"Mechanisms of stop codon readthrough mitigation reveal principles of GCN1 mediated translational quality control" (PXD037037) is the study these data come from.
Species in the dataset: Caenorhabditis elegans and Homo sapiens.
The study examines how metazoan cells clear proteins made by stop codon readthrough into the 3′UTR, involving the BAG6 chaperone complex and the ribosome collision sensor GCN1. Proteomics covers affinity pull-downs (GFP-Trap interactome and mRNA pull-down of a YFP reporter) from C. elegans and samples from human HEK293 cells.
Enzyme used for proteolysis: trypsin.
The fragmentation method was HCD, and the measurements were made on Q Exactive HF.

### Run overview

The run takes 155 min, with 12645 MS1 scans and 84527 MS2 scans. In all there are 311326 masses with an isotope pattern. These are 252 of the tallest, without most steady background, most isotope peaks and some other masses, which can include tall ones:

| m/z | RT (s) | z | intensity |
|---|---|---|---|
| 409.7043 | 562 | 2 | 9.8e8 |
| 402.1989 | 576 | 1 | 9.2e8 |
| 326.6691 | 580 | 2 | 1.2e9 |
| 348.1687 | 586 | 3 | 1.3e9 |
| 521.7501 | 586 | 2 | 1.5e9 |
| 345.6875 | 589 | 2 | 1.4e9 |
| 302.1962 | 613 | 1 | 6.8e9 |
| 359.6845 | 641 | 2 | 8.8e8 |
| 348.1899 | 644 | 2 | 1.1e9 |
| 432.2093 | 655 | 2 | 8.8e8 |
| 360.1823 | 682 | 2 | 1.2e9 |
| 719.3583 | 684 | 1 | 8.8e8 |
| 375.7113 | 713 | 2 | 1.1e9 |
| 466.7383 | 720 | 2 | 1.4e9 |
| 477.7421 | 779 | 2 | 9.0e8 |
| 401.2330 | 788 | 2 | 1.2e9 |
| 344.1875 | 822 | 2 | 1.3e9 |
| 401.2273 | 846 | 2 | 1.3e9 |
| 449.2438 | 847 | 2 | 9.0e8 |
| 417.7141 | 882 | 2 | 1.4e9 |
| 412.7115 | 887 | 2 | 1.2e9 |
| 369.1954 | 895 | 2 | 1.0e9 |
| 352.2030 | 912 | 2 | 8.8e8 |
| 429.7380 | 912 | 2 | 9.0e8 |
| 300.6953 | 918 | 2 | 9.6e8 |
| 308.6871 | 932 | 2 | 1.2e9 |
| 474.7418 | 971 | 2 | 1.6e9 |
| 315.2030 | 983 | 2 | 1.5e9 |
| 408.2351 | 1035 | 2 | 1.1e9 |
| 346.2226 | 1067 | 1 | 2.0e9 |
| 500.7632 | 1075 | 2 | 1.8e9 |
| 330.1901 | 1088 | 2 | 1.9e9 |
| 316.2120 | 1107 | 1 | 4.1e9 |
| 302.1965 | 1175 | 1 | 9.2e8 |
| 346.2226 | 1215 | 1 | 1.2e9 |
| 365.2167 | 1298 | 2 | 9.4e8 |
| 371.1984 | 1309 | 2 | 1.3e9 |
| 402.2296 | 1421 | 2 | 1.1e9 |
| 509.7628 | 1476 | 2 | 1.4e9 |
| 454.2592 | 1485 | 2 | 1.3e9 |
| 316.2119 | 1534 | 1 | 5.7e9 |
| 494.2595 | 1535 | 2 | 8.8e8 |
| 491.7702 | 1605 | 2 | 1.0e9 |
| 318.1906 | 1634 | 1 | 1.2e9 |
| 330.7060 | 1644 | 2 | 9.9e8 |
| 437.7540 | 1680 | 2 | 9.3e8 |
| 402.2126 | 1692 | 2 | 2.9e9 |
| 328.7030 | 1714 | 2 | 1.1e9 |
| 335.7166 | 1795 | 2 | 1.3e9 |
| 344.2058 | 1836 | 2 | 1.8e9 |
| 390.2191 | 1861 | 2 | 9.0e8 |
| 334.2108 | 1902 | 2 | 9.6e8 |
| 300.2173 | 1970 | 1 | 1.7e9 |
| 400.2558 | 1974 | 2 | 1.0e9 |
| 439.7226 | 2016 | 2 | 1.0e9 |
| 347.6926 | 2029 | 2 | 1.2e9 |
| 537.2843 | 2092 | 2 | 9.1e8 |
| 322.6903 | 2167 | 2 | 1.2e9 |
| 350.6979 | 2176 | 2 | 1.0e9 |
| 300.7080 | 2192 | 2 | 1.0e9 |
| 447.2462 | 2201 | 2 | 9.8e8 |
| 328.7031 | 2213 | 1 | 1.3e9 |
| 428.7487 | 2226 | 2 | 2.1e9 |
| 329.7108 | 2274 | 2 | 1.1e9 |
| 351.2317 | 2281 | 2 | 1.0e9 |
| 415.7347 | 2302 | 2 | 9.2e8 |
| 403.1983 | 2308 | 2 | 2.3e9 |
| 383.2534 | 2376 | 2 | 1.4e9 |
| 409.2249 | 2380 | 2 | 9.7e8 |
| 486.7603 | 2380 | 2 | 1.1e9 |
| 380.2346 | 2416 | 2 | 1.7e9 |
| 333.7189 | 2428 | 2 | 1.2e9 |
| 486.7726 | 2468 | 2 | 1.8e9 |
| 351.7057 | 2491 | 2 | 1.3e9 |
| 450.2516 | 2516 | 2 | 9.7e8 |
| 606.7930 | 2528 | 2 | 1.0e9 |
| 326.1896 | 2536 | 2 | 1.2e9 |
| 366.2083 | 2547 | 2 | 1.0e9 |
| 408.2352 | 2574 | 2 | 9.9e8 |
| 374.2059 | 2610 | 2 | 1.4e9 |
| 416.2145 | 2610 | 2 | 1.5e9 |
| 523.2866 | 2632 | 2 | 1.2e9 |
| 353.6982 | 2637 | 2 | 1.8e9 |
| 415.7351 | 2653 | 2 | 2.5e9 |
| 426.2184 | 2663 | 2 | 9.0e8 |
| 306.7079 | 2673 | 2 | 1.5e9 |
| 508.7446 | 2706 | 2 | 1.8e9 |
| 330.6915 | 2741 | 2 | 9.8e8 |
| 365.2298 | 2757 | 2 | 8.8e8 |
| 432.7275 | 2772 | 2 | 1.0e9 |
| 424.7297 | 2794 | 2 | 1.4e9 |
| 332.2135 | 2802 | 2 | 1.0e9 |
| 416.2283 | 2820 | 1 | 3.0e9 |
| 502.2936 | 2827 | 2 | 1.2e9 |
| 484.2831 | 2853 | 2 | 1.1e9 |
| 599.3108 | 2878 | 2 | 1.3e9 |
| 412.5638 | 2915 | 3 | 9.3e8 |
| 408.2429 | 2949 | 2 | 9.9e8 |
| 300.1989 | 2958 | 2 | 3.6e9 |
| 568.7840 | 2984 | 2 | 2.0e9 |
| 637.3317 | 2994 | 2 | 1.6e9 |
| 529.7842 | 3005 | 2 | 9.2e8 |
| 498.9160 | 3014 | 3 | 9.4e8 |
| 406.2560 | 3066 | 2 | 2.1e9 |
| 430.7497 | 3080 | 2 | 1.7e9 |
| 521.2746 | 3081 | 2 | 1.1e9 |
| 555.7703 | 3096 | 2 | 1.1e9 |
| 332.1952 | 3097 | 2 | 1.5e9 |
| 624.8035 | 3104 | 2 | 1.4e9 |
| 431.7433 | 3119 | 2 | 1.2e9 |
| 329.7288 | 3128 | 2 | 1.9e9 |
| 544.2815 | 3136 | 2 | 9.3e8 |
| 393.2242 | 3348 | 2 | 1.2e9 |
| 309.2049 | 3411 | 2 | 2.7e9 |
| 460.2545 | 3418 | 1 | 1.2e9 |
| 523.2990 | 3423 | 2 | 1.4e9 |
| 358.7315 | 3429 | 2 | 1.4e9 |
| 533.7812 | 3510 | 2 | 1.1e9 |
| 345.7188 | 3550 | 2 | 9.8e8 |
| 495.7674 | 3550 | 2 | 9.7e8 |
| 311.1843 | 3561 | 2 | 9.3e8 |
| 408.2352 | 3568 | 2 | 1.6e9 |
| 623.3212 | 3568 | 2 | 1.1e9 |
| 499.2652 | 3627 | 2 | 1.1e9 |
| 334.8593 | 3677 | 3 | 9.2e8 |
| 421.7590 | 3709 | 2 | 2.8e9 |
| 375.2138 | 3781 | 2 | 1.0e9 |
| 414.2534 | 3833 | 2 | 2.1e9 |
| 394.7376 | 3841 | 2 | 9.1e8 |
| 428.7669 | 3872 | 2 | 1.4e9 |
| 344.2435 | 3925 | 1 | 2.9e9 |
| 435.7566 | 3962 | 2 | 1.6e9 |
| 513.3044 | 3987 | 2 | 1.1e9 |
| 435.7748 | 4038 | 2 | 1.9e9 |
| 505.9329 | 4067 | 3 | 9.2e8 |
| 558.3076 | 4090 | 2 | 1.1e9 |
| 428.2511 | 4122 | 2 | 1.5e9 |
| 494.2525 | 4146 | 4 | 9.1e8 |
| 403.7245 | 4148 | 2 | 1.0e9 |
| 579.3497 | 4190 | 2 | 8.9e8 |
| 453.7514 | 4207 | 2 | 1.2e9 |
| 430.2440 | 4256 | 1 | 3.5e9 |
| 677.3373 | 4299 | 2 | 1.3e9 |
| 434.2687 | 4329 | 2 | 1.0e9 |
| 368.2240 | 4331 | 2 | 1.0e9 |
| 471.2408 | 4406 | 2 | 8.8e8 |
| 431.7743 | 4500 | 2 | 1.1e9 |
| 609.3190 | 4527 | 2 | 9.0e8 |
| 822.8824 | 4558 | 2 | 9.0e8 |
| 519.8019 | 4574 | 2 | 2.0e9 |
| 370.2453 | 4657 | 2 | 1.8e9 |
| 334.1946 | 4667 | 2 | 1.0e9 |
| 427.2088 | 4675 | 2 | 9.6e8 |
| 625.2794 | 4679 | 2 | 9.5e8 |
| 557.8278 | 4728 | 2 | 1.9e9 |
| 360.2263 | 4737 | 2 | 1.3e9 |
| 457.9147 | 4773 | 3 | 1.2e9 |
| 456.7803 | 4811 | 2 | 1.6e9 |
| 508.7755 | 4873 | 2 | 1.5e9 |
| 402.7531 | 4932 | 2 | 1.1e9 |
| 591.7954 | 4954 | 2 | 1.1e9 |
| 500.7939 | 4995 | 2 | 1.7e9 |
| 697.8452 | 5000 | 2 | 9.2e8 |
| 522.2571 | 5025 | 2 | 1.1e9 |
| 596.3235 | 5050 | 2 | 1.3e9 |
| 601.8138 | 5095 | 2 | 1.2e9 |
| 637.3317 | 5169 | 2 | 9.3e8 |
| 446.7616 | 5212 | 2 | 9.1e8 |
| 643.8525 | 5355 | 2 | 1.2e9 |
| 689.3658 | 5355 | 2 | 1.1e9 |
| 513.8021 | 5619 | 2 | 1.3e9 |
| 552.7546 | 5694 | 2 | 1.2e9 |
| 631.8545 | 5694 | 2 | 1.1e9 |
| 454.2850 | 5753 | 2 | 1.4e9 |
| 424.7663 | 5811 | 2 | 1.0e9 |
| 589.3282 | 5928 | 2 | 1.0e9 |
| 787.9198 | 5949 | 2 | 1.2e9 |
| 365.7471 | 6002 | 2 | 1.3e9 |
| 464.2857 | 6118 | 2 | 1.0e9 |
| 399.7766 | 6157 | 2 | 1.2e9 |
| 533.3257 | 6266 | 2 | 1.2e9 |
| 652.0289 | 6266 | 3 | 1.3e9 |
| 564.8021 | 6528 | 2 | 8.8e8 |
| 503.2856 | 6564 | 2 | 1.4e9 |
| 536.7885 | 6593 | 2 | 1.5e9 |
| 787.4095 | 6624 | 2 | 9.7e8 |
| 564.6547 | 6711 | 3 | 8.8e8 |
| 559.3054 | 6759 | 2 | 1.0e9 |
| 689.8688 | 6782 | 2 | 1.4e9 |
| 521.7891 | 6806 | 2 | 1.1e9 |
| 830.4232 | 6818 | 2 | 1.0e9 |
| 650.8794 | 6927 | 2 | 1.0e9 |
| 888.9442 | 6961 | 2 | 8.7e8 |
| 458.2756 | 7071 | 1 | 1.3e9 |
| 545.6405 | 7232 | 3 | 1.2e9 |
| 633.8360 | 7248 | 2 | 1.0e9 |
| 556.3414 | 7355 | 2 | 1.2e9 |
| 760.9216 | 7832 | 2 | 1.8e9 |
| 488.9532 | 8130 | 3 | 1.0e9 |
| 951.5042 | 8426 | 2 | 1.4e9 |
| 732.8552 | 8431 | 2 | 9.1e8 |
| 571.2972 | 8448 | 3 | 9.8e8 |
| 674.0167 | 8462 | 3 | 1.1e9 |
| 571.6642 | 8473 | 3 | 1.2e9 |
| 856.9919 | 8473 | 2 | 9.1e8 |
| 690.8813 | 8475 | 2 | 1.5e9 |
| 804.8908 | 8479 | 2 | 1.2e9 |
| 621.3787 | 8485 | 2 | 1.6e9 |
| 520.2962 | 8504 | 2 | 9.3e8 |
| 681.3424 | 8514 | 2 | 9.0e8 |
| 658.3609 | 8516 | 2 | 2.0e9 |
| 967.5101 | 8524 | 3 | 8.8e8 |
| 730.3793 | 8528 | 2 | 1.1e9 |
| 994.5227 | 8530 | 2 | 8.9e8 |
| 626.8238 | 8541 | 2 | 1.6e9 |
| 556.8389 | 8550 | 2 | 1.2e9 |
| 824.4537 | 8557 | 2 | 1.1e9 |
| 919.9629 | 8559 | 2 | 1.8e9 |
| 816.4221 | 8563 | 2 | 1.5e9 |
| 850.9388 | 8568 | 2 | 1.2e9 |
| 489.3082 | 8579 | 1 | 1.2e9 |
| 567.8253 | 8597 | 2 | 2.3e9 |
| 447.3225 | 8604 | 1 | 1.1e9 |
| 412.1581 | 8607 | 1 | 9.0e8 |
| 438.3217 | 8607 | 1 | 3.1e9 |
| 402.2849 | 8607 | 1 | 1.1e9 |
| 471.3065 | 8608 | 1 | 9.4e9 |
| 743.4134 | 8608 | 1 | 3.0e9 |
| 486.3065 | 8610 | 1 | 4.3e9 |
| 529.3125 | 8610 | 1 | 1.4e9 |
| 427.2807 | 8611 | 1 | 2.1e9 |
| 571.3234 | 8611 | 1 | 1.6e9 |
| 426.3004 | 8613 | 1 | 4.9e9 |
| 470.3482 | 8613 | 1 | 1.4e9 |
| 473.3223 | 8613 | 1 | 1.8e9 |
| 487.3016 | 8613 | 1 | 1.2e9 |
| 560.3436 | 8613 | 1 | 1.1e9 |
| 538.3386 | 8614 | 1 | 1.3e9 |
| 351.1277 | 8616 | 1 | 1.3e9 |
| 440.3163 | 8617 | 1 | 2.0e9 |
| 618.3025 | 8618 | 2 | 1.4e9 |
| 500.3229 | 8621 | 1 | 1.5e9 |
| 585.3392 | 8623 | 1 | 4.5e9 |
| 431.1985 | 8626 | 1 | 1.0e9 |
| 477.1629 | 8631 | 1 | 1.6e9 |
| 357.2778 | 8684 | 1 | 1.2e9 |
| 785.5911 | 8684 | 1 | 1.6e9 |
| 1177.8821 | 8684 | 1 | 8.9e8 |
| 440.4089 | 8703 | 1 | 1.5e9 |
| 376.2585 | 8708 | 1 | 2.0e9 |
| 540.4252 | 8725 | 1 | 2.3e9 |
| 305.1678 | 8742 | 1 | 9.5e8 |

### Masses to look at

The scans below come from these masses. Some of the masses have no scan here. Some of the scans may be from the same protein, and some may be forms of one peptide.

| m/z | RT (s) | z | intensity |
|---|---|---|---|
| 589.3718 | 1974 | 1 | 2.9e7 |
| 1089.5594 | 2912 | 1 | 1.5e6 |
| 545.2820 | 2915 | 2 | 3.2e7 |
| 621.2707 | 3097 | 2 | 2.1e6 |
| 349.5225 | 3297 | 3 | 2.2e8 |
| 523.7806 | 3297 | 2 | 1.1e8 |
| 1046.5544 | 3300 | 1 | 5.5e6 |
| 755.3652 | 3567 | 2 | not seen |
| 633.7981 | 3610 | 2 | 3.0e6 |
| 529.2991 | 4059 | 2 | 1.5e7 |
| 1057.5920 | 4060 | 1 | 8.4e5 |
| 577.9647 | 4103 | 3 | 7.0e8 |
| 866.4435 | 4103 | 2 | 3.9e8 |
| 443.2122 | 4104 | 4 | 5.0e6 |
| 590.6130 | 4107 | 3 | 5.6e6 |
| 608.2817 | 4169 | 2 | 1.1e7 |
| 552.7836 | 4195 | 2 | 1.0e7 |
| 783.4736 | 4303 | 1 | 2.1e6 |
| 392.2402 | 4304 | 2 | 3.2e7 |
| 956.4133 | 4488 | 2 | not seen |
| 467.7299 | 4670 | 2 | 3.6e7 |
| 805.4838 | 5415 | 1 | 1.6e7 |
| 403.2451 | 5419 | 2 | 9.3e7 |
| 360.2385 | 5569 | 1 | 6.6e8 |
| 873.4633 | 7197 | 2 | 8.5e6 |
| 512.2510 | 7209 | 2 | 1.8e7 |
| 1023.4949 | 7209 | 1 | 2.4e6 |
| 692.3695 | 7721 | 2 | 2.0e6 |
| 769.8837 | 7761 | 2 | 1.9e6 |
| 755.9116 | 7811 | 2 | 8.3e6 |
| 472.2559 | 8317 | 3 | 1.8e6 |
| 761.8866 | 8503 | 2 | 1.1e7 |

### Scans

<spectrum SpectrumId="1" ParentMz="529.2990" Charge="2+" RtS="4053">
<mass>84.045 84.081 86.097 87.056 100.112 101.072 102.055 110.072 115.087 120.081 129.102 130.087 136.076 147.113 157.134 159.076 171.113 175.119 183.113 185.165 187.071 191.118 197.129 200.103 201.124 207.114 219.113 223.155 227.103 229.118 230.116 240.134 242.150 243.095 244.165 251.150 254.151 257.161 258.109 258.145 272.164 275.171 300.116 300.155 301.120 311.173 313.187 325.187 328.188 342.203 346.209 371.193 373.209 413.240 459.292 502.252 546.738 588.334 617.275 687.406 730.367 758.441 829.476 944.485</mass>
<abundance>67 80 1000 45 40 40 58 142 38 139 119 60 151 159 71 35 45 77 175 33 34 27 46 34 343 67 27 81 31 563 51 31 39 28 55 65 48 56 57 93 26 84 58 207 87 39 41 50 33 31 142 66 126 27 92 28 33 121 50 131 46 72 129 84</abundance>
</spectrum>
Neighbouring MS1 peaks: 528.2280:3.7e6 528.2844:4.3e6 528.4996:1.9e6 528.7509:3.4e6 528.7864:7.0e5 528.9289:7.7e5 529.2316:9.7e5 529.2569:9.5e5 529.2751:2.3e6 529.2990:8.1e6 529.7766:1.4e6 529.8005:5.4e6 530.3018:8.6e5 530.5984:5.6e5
Fragment matches: 147.11: y1, 275.17: y2, 346.21: y3, 459.29: y4, 588.33: y5, 687.41: y6, 758.44: y7, 829.48: y8, 229.12: b2, 300.16: b3, 371.19: b4, 129.10: y1-H2O, 130.09: y1-NH3, 257.16: y2-H2O, 258.15: y2-NH3, 201.12: a2, 272.16: a3, 159.08: internal DA-CO, 171.11: internal AV, 187.07: internal DA, 200.10: internal AQ, 242.15: internal AAV, 258.11: internal DAA, 313.19: internal LAQ, 342.20: internal VEL, 413.24: internal AVEL, 84.05: Imm-E-H2O, 84.08: Imm-K-NH3, 86.10: Imm-L/I, 101.07: Imm-Q, 102.06: Imm-E
Top candidate: LDAAVELAQK (almost certain)

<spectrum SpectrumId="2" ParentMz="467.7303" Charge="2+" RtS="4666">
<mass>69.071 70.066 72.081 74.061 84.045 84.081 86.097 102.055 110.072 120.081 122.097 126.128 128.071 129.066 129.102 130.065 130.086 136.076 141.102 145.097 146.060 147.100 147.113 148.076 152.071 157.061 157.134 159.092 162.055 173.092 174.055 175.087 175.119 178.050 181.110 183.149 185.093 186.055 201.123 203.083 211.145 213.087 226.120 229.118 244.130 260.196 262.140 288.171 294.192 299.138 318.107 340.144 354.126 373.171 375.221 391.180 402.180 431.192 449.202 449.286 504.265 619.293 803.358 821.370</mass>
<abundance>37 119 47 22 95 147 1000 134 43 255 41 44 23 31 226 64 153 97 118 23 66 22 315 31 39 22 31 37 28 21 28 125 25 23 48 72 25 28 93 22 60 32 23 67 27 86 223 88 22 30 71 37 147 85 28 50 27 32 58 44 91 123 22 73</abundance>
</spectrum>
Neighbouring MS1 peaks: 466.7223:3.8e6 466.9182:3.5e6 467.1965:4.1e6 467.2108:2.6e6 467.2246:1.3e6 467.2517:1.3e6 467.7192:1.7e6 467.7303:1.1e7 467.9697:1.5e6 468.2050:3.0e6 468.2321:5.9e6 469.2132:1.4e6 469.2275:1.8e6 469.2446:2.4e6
Fragment matches: 147.11: y1, 262.14: y2, 391.18: y3, 504.27: y4, 619.29: y5, 821.37: y6, 431.19: b3, 129.10: y1-H2O, 130.09: y1-NH3, 244.13: y2-H2O, 373.17: y3-H2O, 803.36: y6-H2O, 402.18: y6-H2O++, 288.17: a2, 201.12: internal DL-CO, 229.12: internal DL, 318.11: internal W[Oxidation]D, 84.05: Imm-E-H2O, 84.08: Imm-K-NH3, 86.10: Imm-L/I, 102.06: Imm-E, 159.09: Imm-W
Top candidate: IW[Oxidation]DLEDK (more likely than not); LW[Oxidation]DLEDK (less likely)
Leucine and isoleucine cannot be told apart here.

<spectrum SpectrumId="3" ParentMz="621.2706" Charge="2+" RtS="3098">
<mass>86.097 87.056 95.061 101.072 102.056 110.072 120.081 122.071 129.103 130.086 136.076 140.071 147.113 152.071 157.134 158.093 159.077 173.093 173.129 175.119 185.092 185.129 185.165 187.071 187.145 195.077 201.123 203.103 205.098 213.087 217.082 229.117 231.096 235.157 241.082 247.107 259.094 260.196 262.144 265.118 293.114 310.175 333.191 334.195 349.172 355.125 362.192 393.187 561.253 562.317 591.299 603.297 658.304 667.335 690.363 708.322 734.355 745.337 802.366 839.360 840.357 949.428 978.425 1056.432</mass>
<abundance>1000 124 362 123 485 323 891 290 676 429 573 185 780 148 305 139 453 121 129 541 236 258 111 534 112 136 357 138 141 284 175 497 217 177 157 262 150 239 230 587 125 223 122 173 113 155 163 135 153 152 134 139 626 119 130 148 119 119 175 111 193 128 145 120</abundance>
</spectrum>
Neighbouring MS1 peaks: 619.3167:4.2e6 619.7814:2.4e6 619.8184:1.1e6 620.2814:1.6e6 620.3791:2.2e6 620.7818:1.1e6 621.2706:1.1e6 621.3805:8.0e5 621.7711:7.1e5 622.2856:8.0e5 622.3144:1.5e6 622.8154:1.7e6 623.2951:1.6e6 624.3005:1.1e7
Fragment matches: 147.11: y1, 262.14: y2, 349.17: y3, 561.25: y5, 658.30: y6, 745.34: y7, 802.37: y8, 949.43: y9, 293.11: b2, 129.10: y1-H2O, 130.09: y1-NH3, 102.06: a1, 265.12: a2, 120.08: Imm-F, 136.08: Imm-Y
Top candidate: EYFGSPPDSDK (almost certain)

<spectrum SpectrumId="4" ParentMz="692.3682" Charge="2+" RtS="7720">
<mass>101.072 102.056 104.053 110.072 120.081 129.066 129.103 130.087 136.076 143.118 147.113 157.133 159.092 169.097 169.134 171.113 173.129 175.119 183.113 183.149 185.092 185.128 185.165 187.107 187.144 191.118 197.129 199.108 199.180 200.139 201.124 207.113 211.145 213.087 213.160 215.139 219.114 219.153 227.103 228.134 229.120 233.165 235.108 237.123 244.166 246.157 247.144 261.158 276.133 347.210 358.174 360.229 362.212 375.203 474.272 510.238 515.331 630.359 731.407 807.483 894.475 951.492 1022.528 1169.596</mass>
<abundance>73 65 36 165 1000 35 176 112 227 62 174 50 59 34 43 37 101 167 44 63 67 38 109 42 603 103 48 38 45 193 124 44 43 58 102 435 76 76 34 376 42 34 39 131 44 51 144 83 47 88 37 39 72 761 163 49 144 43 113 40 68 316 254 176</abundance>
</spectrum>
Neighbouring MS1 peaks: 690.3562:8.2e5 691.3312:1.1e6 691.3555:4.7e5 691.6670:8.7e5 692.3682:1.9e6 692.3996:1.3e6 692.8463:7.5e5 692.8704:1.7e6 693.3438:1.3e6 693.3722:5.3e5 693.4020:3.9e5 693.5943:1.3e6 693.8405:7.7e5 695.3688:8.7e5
Fragment matches: 175.12: y1, 515.33: y4, 630.36: y5, 731.41: y6, 894.48: y7, 951.49: y8, 1022.53: y9, 1169.60: y10, 215.14: b2, 362.21: b3, 197.13: b2-H2O, 187.14: a2, 101.07: internal AG-CO, 129.07: internal AG, 191.12: internal FA-CO, 200.14: internal NI-CO, 219.11: internal FA, 228.13: internal NI, 276.13: internal FAG, 120.08: Imm-F, 136.08: Imm-Y
Top candidate: TLFAGYTDNIIR (almost certain)

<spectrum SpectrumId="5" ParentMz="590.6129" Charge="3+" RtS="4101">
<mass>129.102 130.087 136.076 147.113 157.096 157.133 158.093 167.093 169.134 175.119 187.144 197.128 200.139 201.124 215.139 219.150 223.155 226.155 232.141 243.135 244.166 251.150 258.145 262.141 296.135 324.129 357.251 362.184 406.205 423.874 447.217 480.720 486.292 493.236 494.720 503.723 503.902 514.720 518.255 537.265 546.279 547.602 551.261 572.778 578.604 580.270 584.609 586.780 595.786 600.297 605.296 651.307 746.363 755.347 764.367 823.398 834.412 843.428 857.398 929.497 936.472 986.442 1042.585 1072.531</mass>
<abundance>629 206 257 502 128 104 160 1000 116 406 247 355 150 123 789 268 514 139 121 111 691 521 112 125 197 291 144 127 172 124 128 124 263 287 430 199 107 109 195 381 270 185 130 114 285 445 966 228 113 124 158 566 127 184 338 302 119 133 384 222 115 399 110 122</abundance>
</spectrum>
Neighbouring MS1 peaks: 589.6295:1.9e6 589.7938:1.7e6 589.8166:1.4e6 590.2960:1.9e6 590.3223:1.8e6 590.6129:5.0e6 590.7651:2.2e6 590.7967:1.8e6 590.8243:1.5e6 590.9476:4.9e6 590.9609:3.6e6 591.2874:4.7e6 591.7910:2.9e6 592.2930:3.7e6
Fragment matches: 175.12: y1, 406.21: y4, 493.24: y5, 580.27: y6, 651.31: y7, 514.72: y10++, 547.60: y15+++, 243.14: b2, 503.72: b8++, 595.79: b10++, 158.09: y1-NH3, 755.35: y14-H2O++, 494.72: b8-H2O++, 551.26: b9-H2O++, 586.78: b10-H2O++, 215.14: a2, 584.61: precursor-H2O+++
Top candidate: EIEELKPEIASSGSSR with a calcium ion in place of two protons (+37.947 Da) (unlocalised) (highly likely)

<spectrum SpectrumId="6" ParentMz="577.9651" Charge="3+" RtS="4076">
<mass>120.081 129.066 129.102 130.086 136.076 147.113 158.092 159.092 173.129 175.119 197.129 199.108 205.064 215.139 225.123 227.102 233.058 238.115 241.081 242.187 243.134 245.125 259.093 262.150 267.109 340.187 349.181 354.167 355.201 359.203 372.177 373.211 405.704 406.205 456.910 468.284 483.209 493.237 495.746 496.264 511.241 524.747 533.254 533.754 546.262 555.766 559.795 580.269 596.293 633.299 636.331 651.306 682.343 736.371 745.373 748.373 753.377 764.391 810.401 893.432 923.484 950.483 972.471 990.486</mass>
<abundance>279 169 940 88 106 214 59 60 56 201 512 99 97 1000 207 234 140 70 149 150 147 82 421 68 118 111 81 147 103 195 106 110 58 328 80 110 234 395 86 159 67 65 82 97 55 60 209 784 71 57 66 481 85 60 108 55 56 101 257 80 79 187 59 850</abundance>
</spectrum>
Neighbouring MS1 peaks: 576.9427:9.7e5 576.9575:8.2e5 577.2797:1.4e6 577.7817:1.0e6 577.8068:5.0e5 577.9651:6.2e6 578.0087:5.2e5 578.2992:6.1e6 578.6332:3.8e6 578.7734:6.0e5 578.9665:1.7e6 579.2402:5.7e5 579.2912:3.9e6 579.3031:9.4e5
Relative to scan 5, this peptide measures about 37.94 Da lighter. The peaks in common include scan 5's b2, y1, y4, y5, y6 and y7. Moved by the same mass, divided by the ion's charge: that scan's y10++ to 495.75.
Fragment matches: 175.12: y1, 262.15: y2, 349.18: y3, 406.21: y4, 493.24: y5, 580.27: y6, 651.31: y7, 764.39: y8, 893.43: y9, 990.49: y10, 495.75: y10++, 559.80: y11++, 745.37: y14++, 243.13: b2, 372.18: b3, 158.09: y1-NH3, 245.13: y2-NH3, 238.12: y5-H2O++, 633.30: y7-H2O, 972.47: y10-H2O, 736.37: y14-H2O++, 225.12: b2-H2O, 354.17: b3-H2O, 483.21: b4-H2O, 596.29: b5-H2O, 950.48: b8-H2O, 215.14: a2, 199.11: internal PE-CO, 227.10: internal PE, 241.08: internal EE-H2O, 242.19: internal LK, 259.09: internal EE, 340.19: internal PEI, 355.20: internal KPE, 468.28: internal ELKP
Top candidate: EIEELKPEIASSGSSR (almost certain)

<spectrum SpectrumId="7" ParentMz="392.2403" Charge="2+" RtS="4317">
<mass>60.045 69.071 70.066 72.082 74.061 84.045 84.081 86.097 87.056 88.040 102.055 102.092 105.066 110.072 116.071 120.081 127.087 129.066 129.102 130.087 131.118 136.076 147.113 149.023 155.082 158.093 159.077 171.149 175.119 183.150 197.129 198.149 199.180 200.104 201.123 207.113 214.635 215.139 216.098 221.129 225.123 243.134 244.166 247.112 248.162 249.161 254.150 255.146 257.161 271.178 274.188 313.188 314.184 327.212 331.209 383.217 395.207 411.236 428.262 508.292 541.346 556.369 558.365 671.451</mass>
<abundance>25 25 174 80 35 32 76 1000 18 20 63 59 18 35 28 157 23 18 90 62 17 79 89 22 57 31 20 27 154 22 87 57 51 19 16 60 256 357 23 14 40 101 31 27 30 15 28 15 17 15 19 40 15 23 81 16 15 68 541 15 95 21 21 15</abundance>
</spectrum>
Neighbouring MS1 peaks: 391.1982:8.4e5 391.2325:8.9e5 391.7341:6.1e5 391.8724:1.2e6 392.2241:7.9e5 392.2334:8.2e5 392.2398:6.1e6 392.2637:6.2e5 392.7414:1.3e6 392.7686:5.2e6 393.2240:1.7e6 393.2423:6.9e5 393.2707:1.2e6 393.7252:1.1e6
Fragment matches: 175.12: y1, 274.19: y2, 331.21: y3, 428.26: y4, 214.64: y4++, 541.35: y5, 271.18: y5++, 243.13: b2, 158.09: y1-NH3, 257.16: y2-NH3, 314.18: y3-NH3, 411.24: y4-NH3, 225.12: b2-H2O, 102.06: a1, 215.14: a2, 127.09: internal PG-CO, 155.08: internal PG, 254.15: internal PGV, 70.07: Imm-P, 72.08: Imm-V, 84.05: Imm-E-H2O, 86.10: Imm-L/I
Top candidate: EIIPGVR (highly likely)

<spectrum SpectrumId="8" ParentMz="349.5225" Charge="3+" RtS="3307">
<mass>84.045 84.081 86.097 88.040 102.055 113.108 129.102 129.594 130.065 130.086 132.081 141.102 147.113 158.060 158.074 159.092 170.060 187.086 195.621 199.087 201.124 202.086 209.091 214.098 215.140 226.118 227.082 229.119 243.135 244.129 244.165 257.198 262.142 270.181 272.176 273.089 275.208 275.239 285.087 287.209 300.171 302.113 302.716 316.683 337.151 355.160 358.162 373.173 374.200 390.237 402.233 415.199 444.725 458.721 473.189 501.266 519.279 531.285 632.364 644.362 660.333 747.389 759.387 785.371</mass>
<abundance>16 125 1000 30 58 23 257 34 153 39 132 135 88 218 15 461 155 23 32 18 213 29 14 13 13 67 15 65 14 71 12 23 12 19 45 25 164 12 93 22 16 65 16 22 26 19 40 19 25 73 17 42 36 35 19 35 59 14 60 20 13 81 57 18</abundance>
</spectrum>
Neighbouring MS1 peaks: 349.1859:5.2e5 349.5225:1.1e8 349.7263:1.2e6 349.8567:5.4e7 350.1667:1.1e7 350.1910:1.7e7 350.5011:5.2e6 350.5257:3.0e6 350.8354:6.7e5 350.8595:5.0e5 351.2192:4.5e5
Fragment matches: 147.11: y1, 275.21: y2, 390.24: y3, 195.62: y3++, 519.28: y4, 632.36: y5, 316.68: y5++, 747.39: y6, 374.20: y6++, 300.17: b2, 415.20: b3, 129.10: y1-H2O, 130.09: y1-NH3, 257.20: y2-H2O, 129.59: y2-NH3++, 501.27: y4-H2O, 458.72: y7-NH3++, 272.18: a2, 201.12: internal DL-CO, 215.14: internal LE-CO, 229.12: internal DL, 243.14: internal LE, 244.13: internal DK, 302.11: internal WD, 355.16: internal EDK-H2O, 358.16: internal DLE, 373.17: internal EDK, 473.19: internal DLED, 84.05: Imm-E-H2O, 84.08: Imm-K-NH3, 86.10: Imm-L/I, 88.04: Imm-D, 102.06: Imm-E, 159.09: Imm-W
Top candidate: IWDLEDKK (highly likely); LWDLEDKK (less likely)
Leucine and isoleucine cannot be told apart here.

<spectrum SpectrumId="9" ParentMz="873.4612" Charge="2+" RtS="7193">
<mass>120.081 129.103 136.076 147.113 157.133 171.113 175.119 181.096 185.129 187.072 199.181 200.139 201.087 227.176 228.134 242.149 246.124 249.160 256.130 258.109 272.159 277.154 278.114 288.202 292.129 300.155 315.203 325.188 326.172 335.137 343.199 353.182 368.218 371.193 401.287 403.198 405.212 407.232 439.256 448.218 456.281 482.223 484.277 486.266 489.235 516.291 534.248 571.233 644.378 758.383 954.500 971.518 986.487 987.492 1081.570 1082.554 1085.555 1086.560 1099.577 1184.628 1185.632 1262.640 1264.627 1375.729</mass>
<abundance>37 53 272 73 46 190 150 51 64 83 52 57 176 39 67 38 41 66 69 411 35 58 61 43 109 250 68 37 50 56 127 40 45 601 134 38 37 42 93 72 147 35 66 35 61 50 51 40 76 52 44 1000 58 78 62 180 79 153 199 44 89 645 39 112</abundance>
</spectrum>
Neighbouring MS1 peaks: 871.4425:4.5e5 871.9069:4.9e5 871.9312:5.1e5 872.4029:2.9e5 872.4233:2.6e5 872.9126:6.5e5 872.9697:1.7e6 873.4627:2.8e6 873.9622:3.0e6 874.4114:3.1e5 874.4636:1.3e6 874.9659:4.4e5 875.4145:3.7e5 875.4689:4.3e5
Fragment matches: 175.12: y1, 288.20: y2, 401.29: y3, 644.38: y5, 971.52: y8, 486.27: y8++, 1099.58: y9, 1262.64: y10, 1375.73: y11, 171.11: b2, 300.16: b3, 371.19: b4, 484.28: b5, 954.50: y8-NH3, 1081.57: y9-H2O, 1082.55: y9-NH3, 353.18: b4-H2O, 272.16: a3, 343.20: a4, 456.28: a5, 157.13: internal AI-CO, 185.13: internal AI, 187.07: internal GE, 199.18: internal IL-CO, 201.09: internal EA, 227.18: internal IL, 249.16: internal IY-CO, 258.11: internal EQ, 277.15: internal IY, 292.13: internal YQ, 405.21: internal IYQ, 571.23: internal PTEQD, 136.08: Imm-Y
Top candidate: LGEAIYQPTEQDILR (almost certain)

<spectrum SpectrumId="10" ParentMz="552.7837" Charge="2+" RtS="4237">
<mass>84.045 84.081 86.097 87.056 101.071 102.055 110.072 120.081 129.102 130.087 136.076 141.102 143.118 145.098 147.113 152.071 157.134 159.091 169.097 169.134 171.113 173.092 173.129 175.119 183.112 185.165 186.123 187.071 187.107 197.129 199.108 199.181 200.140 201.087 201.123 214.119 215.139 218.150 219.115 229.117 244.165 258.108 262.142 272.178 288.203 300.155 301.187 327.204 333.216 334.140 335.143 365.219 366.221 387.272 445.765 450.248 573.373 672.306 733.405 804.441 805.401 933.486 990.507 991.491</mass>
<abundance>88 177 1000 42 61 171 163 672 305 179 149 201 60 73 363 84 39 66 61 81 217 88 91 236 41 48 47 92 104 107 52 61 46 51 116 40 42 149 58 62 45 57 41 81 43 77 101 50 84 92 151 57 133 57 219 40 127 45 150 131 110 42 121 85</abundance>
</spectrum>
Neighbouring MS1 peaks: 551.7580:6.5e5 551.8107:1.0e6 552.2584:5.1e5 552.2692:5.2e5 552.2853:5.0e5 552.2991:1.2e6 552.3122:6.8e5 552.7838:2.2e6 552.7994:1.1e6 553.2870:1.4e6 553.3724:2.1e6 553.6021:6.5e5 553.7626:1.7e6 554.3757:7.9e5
Fragment matches: 147.11: y1, 333.22: y2, 805.40: y6, 991.49: y7, 129.10: y1-H2O, 130.09: y1-NH3, 272.18: a2, 84.05: Imm-E-H2O, 84.08: Imm-K-NH3, 86.10: Imm-L/I, 102.06: Imm-E, 159.09: Imm-W
Top candidate: IWDLEDK[Carboxymethyl]K (about even); LWDLEDK[Carboxymethyl]K (less likely)
Leucine and isoleucine cannot be told apart here.

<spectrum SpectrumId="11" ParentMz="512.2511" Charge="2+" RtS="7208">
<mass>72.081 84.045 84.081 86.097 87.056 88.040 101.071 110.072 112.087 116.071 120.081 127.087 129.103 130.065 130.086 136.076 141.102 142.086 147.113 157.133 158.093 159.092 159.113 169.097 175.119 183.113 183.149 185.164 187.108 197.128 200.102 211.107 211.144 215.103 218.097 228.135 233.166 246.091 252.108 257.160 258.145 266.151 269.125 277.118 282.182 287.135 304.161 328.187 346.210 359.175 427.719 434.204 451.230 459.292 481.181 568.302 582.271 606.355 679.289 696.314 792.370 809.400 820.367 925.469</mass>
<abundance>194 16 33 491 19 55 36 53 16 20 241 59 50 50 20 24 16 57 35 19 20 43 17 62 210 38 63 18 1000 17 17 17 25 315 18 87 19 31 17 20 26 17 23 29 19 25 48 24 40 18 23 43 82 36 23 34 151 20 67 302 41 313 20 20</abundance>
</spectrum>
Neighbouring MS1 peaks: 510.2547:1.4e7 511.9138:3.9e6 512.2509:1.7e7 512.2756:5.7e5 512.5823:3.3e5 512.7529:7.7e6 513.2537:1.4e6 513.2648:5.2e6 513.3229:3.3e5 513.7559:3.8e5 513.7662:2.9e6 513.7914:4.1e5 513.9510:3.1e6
Fragment matches: 175.12: y1, 304.16: y2, 451.23: y3, 582.27: y4, 696.31: y5, 809.40: y6, 215.10: b2, 328.19: b3, 158.09: y1-NH3, 287.14: y2-NH3, 434.20: y3-NH3, 679.29: y5-NH3, 792.37: y6-NH3, 88.04: a1, 187.11: a2, 218.10: internal NM-CO, 228.14: internal LN, 246.09: internal NM, 277.12: internal FE, 359.18: internal LNM, 72.08: Imm-V, 84.05: Imm-E-H2O, 86.10: Imm-L/I, 87.06: Imm-N, 112.09: Imm-R-NH3, 120.08: Imm-F
Top candidate: DVLNMFER (almost certain)

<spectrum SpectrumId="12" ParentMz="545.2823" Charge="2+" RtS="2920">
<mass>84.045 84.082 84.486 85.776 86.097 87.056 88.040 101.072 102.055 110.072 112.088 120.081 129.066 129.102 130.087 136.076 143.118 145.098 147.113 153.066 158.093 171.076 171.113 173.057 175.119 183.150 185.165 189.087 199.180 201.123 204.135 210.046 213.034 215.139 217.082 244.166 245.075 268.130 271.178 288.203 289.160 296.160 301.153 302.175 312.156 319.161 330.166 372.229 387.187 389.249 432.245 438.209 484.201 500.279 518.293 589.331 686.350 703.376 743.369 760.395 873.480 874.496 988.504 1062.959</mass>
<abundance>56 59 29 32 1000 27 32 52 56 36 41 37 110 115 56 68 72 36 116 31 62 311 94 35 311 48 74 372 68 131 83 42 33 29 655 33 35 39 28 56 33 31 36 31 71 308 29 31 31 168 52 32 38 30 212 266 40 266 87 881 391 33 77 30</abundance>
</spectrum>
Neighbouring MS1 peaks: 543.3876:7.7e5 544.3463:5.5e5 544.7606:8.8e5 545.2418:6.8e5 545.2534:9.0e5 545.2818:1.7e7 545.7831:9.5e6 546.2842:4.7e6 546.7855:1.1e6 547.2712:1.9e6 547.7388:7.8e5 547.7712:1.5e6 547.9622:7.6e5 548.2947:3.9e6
Fragment matches: 175.12: y1, 288.20: y2, 389.25: y3, 518.29: y4, 589.33: y5, 703.38: y6, 760.40: y7, 873.48: y8, 988.50: y9, 217.08: b2, 330.17: b3, 387.19: b4, 158.09: y1-NH3, 271.18: y2-NH3, 372.23: y3-NH3, 500.28: y4-H2O, 686.35: y6-NH3, 743.37: y7-NH3, 312.16: b3-H2O, 484.20: b5-NH3, 189.09: a2, 302.18: a3, 143.12: internal LG-CO, 171.11: internal LG, 215.14: internal TI, 84.05: Imm-E-H2O, 86.10: Imm-L/I, 87.06: Imm-N, 88.04: Imm-D, 102.06: Imm-E, 112.09: Imm-R-NH3
Top candidate: TDLGNAETIR (almost certain)

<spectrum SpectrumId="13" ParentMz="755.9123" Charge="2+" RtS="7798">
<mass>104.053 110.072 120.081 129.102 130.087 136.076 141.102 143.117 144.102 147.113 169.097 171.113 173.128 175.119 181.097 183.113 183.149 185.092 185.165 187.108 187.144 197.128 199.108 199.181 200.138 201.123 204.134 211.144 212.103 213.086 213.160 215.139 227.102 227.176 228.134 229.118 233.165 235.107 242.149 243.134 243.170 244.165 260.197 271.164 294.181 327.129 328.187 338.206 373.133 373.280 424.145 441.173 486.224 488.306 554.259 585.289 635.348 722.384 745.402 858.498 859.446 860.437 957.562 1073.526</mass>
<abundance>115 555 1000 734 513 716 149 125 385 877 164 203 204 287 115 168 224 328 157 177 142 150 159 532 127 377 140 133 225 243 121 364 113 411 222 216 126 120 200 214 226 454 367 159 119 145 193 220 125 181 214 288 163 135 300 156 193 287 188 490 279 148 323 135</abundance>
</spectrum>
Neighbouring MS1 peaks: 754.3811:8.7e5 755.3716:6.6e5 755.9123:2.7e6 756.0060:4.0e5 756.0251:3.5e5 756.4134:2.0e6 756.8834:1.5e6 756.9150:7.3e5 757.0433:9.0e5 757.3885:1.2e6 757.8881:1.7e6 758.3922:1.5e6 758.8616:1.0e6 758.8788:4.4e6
Fragment matches: 147.11: y1, 260.20: y2, 373.28: y3, 488.31: y4, 745.40: y6, 858.50: y7, 957.56: y8, 213.09: b2, 327.13: b3, 441.17: b4, 554.26: b5, 129.10: y1-H2O, 130.09: y1-NH3, 243.17: y2-NH3, 424.15: b4-NH3, 185.09: a2, 373.13: internal QED
Top candidate: DPNNLVIQEDLLK (almost certain)

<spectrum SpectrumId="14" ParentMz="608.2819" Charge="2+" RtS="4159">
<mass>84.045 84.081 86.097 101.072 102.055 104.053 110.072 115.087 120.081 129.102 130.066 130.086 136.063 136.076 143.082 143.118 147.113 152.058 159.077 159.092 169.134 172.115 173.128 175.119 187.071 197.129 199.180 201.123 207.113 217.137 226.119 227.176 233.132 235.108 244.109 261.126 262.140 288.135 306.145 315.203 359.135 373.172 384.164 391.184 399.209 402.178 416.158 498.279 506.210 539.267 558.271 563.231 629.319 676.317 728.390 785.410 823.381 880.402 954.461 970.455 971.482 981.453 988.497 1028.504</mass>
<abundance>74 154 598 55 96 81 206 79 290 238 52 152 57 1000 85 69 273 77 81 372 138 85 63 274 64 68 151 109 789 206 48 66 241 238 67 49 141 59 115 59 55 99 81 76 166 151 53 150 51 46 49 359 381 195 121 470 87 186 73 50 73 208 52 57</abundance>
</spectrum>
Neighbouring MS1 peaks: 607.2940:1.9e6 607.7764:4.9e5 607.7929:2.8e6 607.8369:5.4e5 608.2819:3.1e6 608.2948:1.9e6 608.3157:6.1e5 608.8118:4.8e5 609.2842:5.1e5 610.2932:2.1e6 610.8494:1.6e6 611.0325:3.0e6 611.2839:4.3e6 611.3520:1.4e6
Fragment matches: 147.11: y1, 262.14: y2, 391.18: y3, 506.21: y4, 563.23: y5, 676.32: y6, 823.38: y7, 880.40: y8, 981.45: y9, 235.11: b2, 129.10: y1-H2O, 130.09: y1-NH3, 373.17: y3-H2O, 207.11: a2, 159.08: internal TG, 288.14: internal TGF-H2O, 306.15: internal TGF, 84.05: Imm-E-H2O, 84.08: Imm-K-NH3, 86.10: Imm-L/I, 102.06: Imm-E, 120.08: Imm-F, 136.08: Imm-Y
Top candidate: AYTGFIGDEDK (almost certain)

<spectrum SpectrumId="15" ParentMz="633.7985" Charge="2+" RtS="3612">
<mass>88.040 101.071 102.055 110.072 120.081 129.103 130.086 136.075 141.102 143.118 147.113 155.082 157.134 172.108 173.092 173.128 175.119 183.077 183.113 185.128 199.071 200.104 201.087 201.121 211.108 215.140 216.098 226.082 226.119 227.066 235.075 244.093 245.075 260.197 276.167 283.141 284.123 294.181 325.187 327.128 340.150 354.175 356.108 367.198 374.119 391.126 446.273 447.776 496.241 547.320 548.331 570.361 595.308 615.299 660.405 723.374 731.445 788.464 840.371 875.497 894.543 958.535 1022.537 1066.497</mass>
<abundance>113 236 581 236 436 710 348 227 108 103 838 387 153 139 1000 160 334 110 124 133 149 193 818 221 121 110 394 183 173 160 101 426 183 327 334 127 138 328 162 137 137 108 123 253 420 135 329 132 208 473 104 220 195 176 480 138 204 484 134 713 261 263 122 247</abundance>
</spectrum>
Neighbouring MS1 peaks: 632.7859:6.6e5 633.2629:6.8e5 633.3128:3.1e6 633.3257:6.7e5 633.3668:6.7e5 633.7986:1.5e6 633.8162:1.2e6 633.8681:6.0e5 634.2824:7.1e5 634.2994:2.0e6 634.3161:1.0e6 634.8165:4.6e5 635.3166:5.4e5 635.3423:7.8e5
Fragment matches: 147.11: y1, 367.20: y3, 496.24: y4, 595.31: y5, 723.37: y6, 1066.50: y9, 201.09: b2, 129.10: y1-H2O, 130.09: y1-NH3, 183.08: b2-H2O, 173.09: a2, 88.04: Imm-D, 101.07: Imm-Q, 102.06: Imm-E, 136.08: Imm-Y
Top candidate: AEDDLQVEGYK (almost certain)
Another precursor seems to contribute: NEM[Oxidation]SGALTGLTR (2+), giving 175.12: y1, 244.09: b2, 276.17: y2, 391.13: b3, 446.27: y4, 547.32: y5, 660.41: y6, 731.45: y7, 788.46: y8, 875.50: y9, 1022.54: y10

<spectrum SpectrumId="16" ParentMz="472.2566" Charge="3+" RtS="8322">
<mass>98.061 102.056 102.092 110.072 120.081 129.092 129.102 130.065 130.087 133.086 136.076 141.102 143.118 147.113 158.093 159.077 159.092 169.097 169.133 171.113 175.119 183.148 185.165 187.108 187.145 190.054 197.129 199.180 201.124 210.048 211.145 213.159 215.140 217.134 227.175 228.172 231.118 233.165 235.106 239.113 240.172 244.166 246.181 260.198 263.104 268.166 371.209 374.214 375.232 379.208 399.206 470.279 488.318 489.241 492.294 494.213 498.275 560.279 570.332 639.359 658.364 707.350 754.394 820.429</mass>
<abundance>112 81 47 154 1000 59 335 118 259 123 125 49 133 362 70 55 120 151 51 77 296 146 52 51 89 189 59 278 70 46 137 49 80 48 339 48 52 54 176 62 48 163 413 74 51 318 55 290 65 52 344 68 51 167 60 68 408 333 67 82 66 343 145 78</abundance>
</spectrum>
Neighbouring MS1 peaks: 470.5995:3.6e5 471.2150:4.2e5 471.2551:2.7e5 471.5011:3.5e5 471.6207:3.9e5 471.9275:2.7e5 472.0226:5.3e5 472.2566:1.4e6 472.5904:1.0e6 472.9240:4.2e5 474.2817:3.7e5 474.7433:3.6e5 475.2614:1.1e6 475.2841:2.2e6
Fragment matches: 175.12: y1, 374.21: y3, 489.24: y4, 560.28: y5, 707.35: y6, 820.43: y7, 169.10: b2, 268.17: b3, 399.21: b4, 498.28: b5, 158.09: y1-NH3, 141.10: a2, 240.17: a3, 371.21: a4, 470.28: a5, 143.12: internal AV-CO, 169.13: internal VP-CO, 171.11: internal AV, 183.15: internal PL-CO, 197.13: internal VP, 211.15: internal PL, 231.12: internal VM, 120.08: Imm-F
Top candidate: PAVMVPLFADQAR (almost certain)

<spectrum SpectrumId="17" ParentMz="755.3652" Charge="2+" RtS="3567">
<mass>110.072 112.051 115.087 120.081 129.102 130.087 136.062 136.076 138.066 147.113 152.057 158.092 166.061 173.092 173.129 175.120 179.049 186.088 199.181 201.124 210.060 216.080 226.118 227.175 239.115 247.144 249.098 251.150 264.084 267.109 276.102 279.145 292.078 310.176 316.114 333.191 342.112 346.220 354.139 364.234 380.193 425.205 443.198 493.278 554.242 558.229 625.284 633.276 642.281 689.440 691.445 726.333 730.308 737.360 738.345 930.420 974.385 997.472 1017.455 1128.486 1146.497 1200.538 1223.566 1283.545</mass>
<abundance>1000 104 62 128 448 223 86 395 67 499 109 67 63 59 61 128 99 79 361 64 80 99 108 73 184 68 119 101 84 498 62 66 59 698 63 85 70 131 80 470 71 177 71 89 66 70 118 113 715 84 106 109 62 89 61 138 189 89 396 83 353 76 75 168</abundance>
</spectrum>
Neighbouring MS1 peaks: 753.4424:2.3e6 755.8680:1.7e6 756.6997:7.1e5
Fragment matches: 147.11: y1, 310.18: y2, 425.21: y3, 554.24: y4, 625.28: y5, 726.33: y6, 930.42: y8, 1017.46: y9, 1146.50: y10, 1283.55: y11, 642.28: y11++, 227.18: b2, 364.23: b3, 493.28: b4, 129.10: y1-H2O, 130.09: y1-NH3, 1128.49: y10-H2O, 633.28: y11-H2O++, 346.22: b3-H2O, 199.18: a2, 173.09: internal TA, 239.12: internal HE-CO, 249.10: internal HE-H2O, 251.15: internal IH, 267.11: internal HE, 316.11: internal AED, 354.14: internal HES, 380.19: internal IHE, 110.07: Imm-H, 120.08: Imm-F, 136.08: Imm-Y
Top candidate: IIHESGFTAEDYK (almost certain)

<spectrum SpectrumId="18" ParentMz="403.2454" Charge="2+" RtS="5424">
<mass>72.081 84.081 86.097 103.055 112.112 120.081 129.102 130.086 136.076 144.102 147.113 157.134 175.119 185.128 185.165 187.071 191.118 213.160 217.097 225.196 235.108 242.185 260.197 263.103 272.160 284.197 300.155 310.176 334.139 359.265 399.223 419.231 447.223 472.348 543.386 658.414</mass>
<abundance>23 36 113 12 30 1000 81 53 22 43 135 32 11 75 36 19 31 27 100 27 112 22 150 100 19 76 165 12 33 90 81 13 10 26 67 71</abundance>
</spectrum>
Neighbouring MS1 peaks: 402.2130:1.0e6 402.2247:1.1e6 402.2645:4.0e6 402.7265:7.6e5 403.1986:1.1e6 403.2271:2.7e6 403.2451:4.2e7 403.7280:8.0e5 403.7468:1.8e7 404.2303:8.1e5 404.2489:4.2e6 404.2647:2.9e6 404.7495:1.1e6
Fragment matches: 147.11: y1, 260.20: y2, 359.27: y3, 472.35: y4, 543.39: y5, 658.41: y6, 263.10: b2, 334.14: b3, 447.22: b4, 129.10: y1-H2O, 130.09: y1-NH3, 242.19: y2-H2O, 235.11: a2, 419.23: a4, 157.13: internal AI-CO, 185.13: internal AI, 185.17: internal IV-CO, 187.07: internal N[Deamidated]A, 213.16: internal IV, 284.20: internal AIV, 300.16: internal N[Deamidated]AI, 399.22: internal N[Deamidated]AIV, 72.08: Imm-V, 84.08: Imm-K-NH3, 86.10: Imm-L/I, 120.08: Imm-F
Top candidate: FN[Deamidated]AIVLK (almost certain)

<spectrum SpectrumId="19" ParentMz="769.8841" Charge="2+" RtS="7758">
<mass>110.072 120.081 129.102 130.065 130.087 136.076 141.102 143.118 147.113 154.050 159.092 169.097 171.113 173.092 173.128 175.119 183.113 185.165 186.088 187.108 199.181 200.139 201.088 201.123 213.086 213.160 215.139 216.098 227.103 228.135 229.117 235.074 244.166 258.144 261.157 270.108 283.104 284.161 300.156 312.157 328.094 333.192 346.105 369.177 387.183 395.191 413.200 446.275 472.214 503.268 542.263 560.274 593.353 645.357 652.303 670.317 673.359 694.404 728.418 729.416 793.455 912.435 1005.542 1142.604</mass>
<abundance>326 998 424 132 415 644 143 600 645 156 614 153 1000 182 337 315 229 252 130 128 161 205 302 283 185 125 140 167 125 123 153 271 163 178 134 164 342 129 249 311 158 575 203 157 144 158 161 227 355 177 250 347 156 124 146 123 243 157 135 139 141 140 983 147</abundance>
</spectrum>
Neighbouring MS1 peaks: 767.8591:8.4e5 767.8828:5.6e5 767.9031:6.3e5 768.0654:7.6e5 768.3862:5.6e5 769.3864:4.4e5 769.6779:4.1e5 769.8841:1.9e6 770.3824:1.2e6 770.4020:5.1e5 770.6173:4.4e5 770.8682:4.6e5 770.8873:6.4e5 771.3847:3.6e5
Fragment matches: 147.11: y1, 333.19: y2, 446.28: y3, 593.35: y4, 694.40: y5, 793.46: y6, 1005.54: y8, 503.27: y8++, 171.11: b2, 300.16: b3, 387.18: b4, 129.10: y1-H2O, 130.09: y1-NH3, 369.18: b4-H2O, 143.12: a2, 173.09: internal AE-CO, 173.13: internal VT-CO, 183.11: internal VT-H2O, 201.09: internal AE, 201.12: internal VT, 213.09: internal PD, 235.07: internal SM[Oxidation], 261.16: internal FI, 312.16: internal PDV, 413.20: internal PDVT, 560.27: internal PDVTF, 673.36: internal PDVTFI, 120.08: Imm-F, 159.09: Imm-W
Top candidate: VAESM[Oxidation]PDVTFIWK (almost certain)

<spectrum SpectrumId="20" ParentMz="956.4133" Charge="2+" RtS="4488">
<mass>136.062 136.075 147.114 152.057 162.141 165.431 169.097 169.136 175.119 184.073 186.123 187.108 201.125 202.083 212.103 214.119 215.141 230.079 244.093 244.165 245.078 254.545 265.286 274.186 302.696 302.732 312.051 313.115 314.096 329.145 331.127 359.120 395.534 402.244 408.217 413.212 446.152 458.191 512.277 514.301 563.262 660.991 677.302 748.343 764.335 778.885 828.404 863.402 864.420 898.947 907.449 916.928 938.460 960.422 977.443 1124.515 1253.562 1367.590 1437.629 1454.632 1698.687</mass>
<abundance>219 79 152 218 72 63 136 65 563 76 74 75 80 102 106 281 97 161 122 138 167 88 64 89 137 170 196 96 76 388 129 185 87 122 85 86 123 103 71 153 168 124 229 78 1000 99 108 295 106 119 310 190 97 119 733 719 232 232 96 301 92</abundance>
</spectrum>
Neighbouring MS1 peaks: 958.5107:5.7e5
Fragment matches: 175.12: y1, 274.19: y2, 563.26: y4, 677.30: y5, 764.34: y6, 863.40: y7, 977.44: y8, 1124.52: y9, 1253.56: y10, 1367.59: y11, 1454.63: y12, 1698.69: y14, 214.12: b2, 329.15: b3, 458.19: b4, 960.42: y8-NH3, 1437.63: y12-NH3, 186.12: a2, 169.10: internal VS-H2O, 184.07: internal SN-H2O, 187.11: internal VS, 202.08: internal SN, 230.08: internal ND, 244.09: internal NE, 245.08: internal DE, 313.12: internal ESN-H2O, 331.13: internal ESN, 359.12: internal NDE, 446.15: internal NDES
Top candidate: VNDESNEFNVSNC[Carbamidomethyl]Q[Deamidated]VR (more likely than not); VNDESNEFNVSN[Deamidated]C[Carbamidomethyl]QVR (less likely)
Too few site-determining ions to place the modification firmly.

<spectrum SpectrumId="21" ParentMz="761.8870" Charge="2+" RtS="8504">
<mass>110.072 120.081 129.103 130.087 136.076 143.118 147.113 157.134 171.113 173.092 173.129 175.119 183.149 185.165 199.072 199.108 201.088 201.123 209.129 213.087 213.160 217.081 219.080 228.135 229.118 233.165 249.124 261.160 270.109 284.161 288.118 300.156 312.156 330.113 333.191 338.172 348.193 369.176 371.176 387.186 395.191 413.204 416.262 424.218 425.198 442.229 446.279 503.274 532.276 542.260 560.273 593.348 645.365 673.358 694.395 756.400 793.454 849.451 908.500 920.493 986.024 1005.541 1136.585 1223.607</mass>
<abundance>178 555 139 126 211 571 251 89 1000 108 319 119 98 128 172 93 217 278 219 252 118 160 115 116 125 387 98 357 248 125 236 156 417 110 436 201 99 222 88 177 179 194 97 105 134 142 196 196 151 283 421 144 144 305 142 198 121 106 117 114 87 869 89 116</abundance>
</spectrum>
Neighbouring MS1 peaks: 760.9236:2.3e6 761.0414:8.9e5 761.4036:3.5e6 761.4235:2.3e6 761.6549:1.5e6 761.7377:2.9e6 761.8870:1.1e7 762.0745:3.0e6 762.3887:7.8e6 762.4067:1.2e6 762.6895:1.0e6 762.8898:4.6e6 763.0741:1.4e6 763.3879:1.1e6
Relative to scan 19, this peptide measures about 15.99 Da lighter. Shared peaks include scan 19's y1, y2, y3, y4, y5, y6, y8 and y8++.
Fragment matches: 147.11: y1, 333.19: y2, 446.28: y3, 593.35: y4, 694.40: y5, 793.45: y6, 908.50: y7, 1005.54: y8, 503.27: y8++, 1136.59: y9, 1223.61: y10, 171.11: b2, 300.16: b3, 387.19: b4, 129.10: y1-H2O, 130.09: y1-NH3, 560.27: y9-NH3++, 369.18: b4-H2O, 143.12: a2, 173.09: internal AE-CO, 173.13: internal VT-CO, 199.07: internal ES-H2O, 201.09: internal AE, 201.12: internal VT, 213.09: internal PD, 217.08: internal ES, 219.08: internal SM, 233.17: internal FI-CO, 249.12: internal TF, 261.16: internal FI, 270.11: internal AES-H2O, 288.12: internal AES, 312.16: internal PDV, 348.19: internal VTF, 413.20: internal PDVT, 673.36: internal PDVTFI, 120.08: Imm-F
Top candidate: VAESMPDVTFIWK (almost certain)

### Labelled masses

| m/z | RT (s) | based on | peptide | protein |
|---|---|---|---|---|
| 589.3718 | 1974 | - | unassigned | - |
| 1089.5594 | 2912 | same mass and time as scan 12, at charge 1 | TDLGNAETIR | ugt-22 |
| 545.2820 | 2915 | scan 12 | TDLGNAETIR | ugt-22 |
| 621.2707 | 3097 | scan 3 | EYFGSPPDSDK | ttc-17 |
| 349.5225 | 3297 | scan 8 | IWDLEDKK | rack-1 (or a close relative) |
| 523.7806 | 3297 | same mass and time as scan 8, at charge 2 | IWDLEDKK | rack-1 (or a close relative) |
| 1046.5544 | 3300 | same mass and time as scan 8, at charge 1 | IWDLEDKK | rack-1 (or a close relative) |
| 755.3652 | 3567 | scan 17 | IIHESGFTAEDYK | goa-1 |
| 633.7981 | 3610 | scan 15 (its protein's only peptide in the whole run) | AEDDLQVEGYK | gly-11 (rests on one peptide) |
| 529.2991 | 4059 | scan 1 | LDAAVELAQK | aars-2 |
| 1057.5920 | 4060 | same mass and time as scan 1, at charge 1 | LDAAVELAQK | aars-2 |
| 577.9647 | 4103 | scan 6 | EIEELKPEIASSGSSR | rack-1 |
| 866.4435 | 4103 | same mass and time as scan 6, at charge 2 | EIEELKPEIASSGSSR | rack-1 |
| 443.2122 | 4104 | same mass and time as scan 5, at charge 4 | EIEELKPEIASSGSSR + a calcium ion in place of two protons (+37.947 Da) (site open) | rack-1 |
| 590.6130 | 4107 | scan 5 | EIEELKPEIASSGSSR + a calcium ion in place of two protons (+37.947 Da) (site open) | rack-1 |
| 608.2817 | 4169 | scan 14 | AYTGFIGDEDK | aars-2 |
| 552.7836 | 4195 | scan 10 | IWDLEDK[Carboxymethyl]K (only a guess) | rack-1 (or a close relative), if the peptide is right |
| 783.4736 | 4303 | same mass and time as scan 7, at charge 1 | EIIPGVR | ugt-22 |
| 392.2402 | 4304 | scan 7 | EIIPGVR | ugt-22 |
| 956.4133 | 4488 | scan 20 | VNDESNEFNVSNC[Carbamidomethyl]Q[Deamidated]VR (site uncertain) | aars-2 |
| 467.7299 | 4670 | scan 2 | IW[Oxidation]DLEDK (I or L uncertain) | rack-1 (or a close relative) |
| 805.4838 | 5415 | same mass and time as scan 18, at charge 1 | FN[Deamidated]AIVLK | rpl-18 |
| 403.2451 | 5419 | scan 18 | FN[Deamidated]AIVLK | rpl-18 |
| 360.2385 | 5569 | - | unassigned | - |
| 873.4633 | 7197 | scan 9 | LGEAIYQPTEQDILR | goa-1 |
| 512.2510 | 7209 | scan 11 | DVLNMFER | gdi-1 |
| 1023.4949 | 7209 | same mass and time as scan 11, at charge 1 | DVLNMFER | gdi-1 |
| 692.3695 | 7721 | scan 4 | TLFAGYTDNIIR | rack-1 |
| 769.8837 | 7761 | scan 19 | VAESM[Oxidation]PDVTFIWK | ugt-22 |
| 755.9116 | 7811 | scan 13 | DPNNLVIQEDLLK | ttc-17 |
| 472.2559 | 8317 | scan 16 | PAVMVPLFADQAR | ugt-22 |
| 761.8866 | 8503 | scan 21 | VAESMPDVTFIWK | ugt-22 |

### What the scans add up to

- Scans 1, 14 and 20: 3 peptides of Alanine--tRNA ligase, cytoplasmic (aars-2, O01541). These scans cover residues 278-288, 555-570 and 952-961 of its 968 residues.
- Scans 2, 4, 5, 6 and 8: 4 peptides of Small ribosomal subunit protein RACK1 (rack-1, Q21215). These scans cover residues 264-287 and 304-315 of its 325 residues. 2 of the peptides could also come from a close relative. Scan 10 may belong here too.
- Scans 3 and 13: 2 peptides of TPR_REGION domain-containing protein (ttc-17, Q22554). These scans cover residues 138-148 and 809-821 of its 1280 residues.
- Scans 7, 12, 16, 19 and 21: 4 peptides of UDP-glucuronosyltransferase (ugt-22, Q9U3Q6). These scans cover residues 237-243, 329-341, 394-406 and 423-432 of its 534 residues.
- Scans 9 and 17: 2 peptides of Guanine nucleotide-binding protein G(o) subunit alpha (goa-1, P51875). These scans cover residues 55-67 and 163-177 of its 354 residues.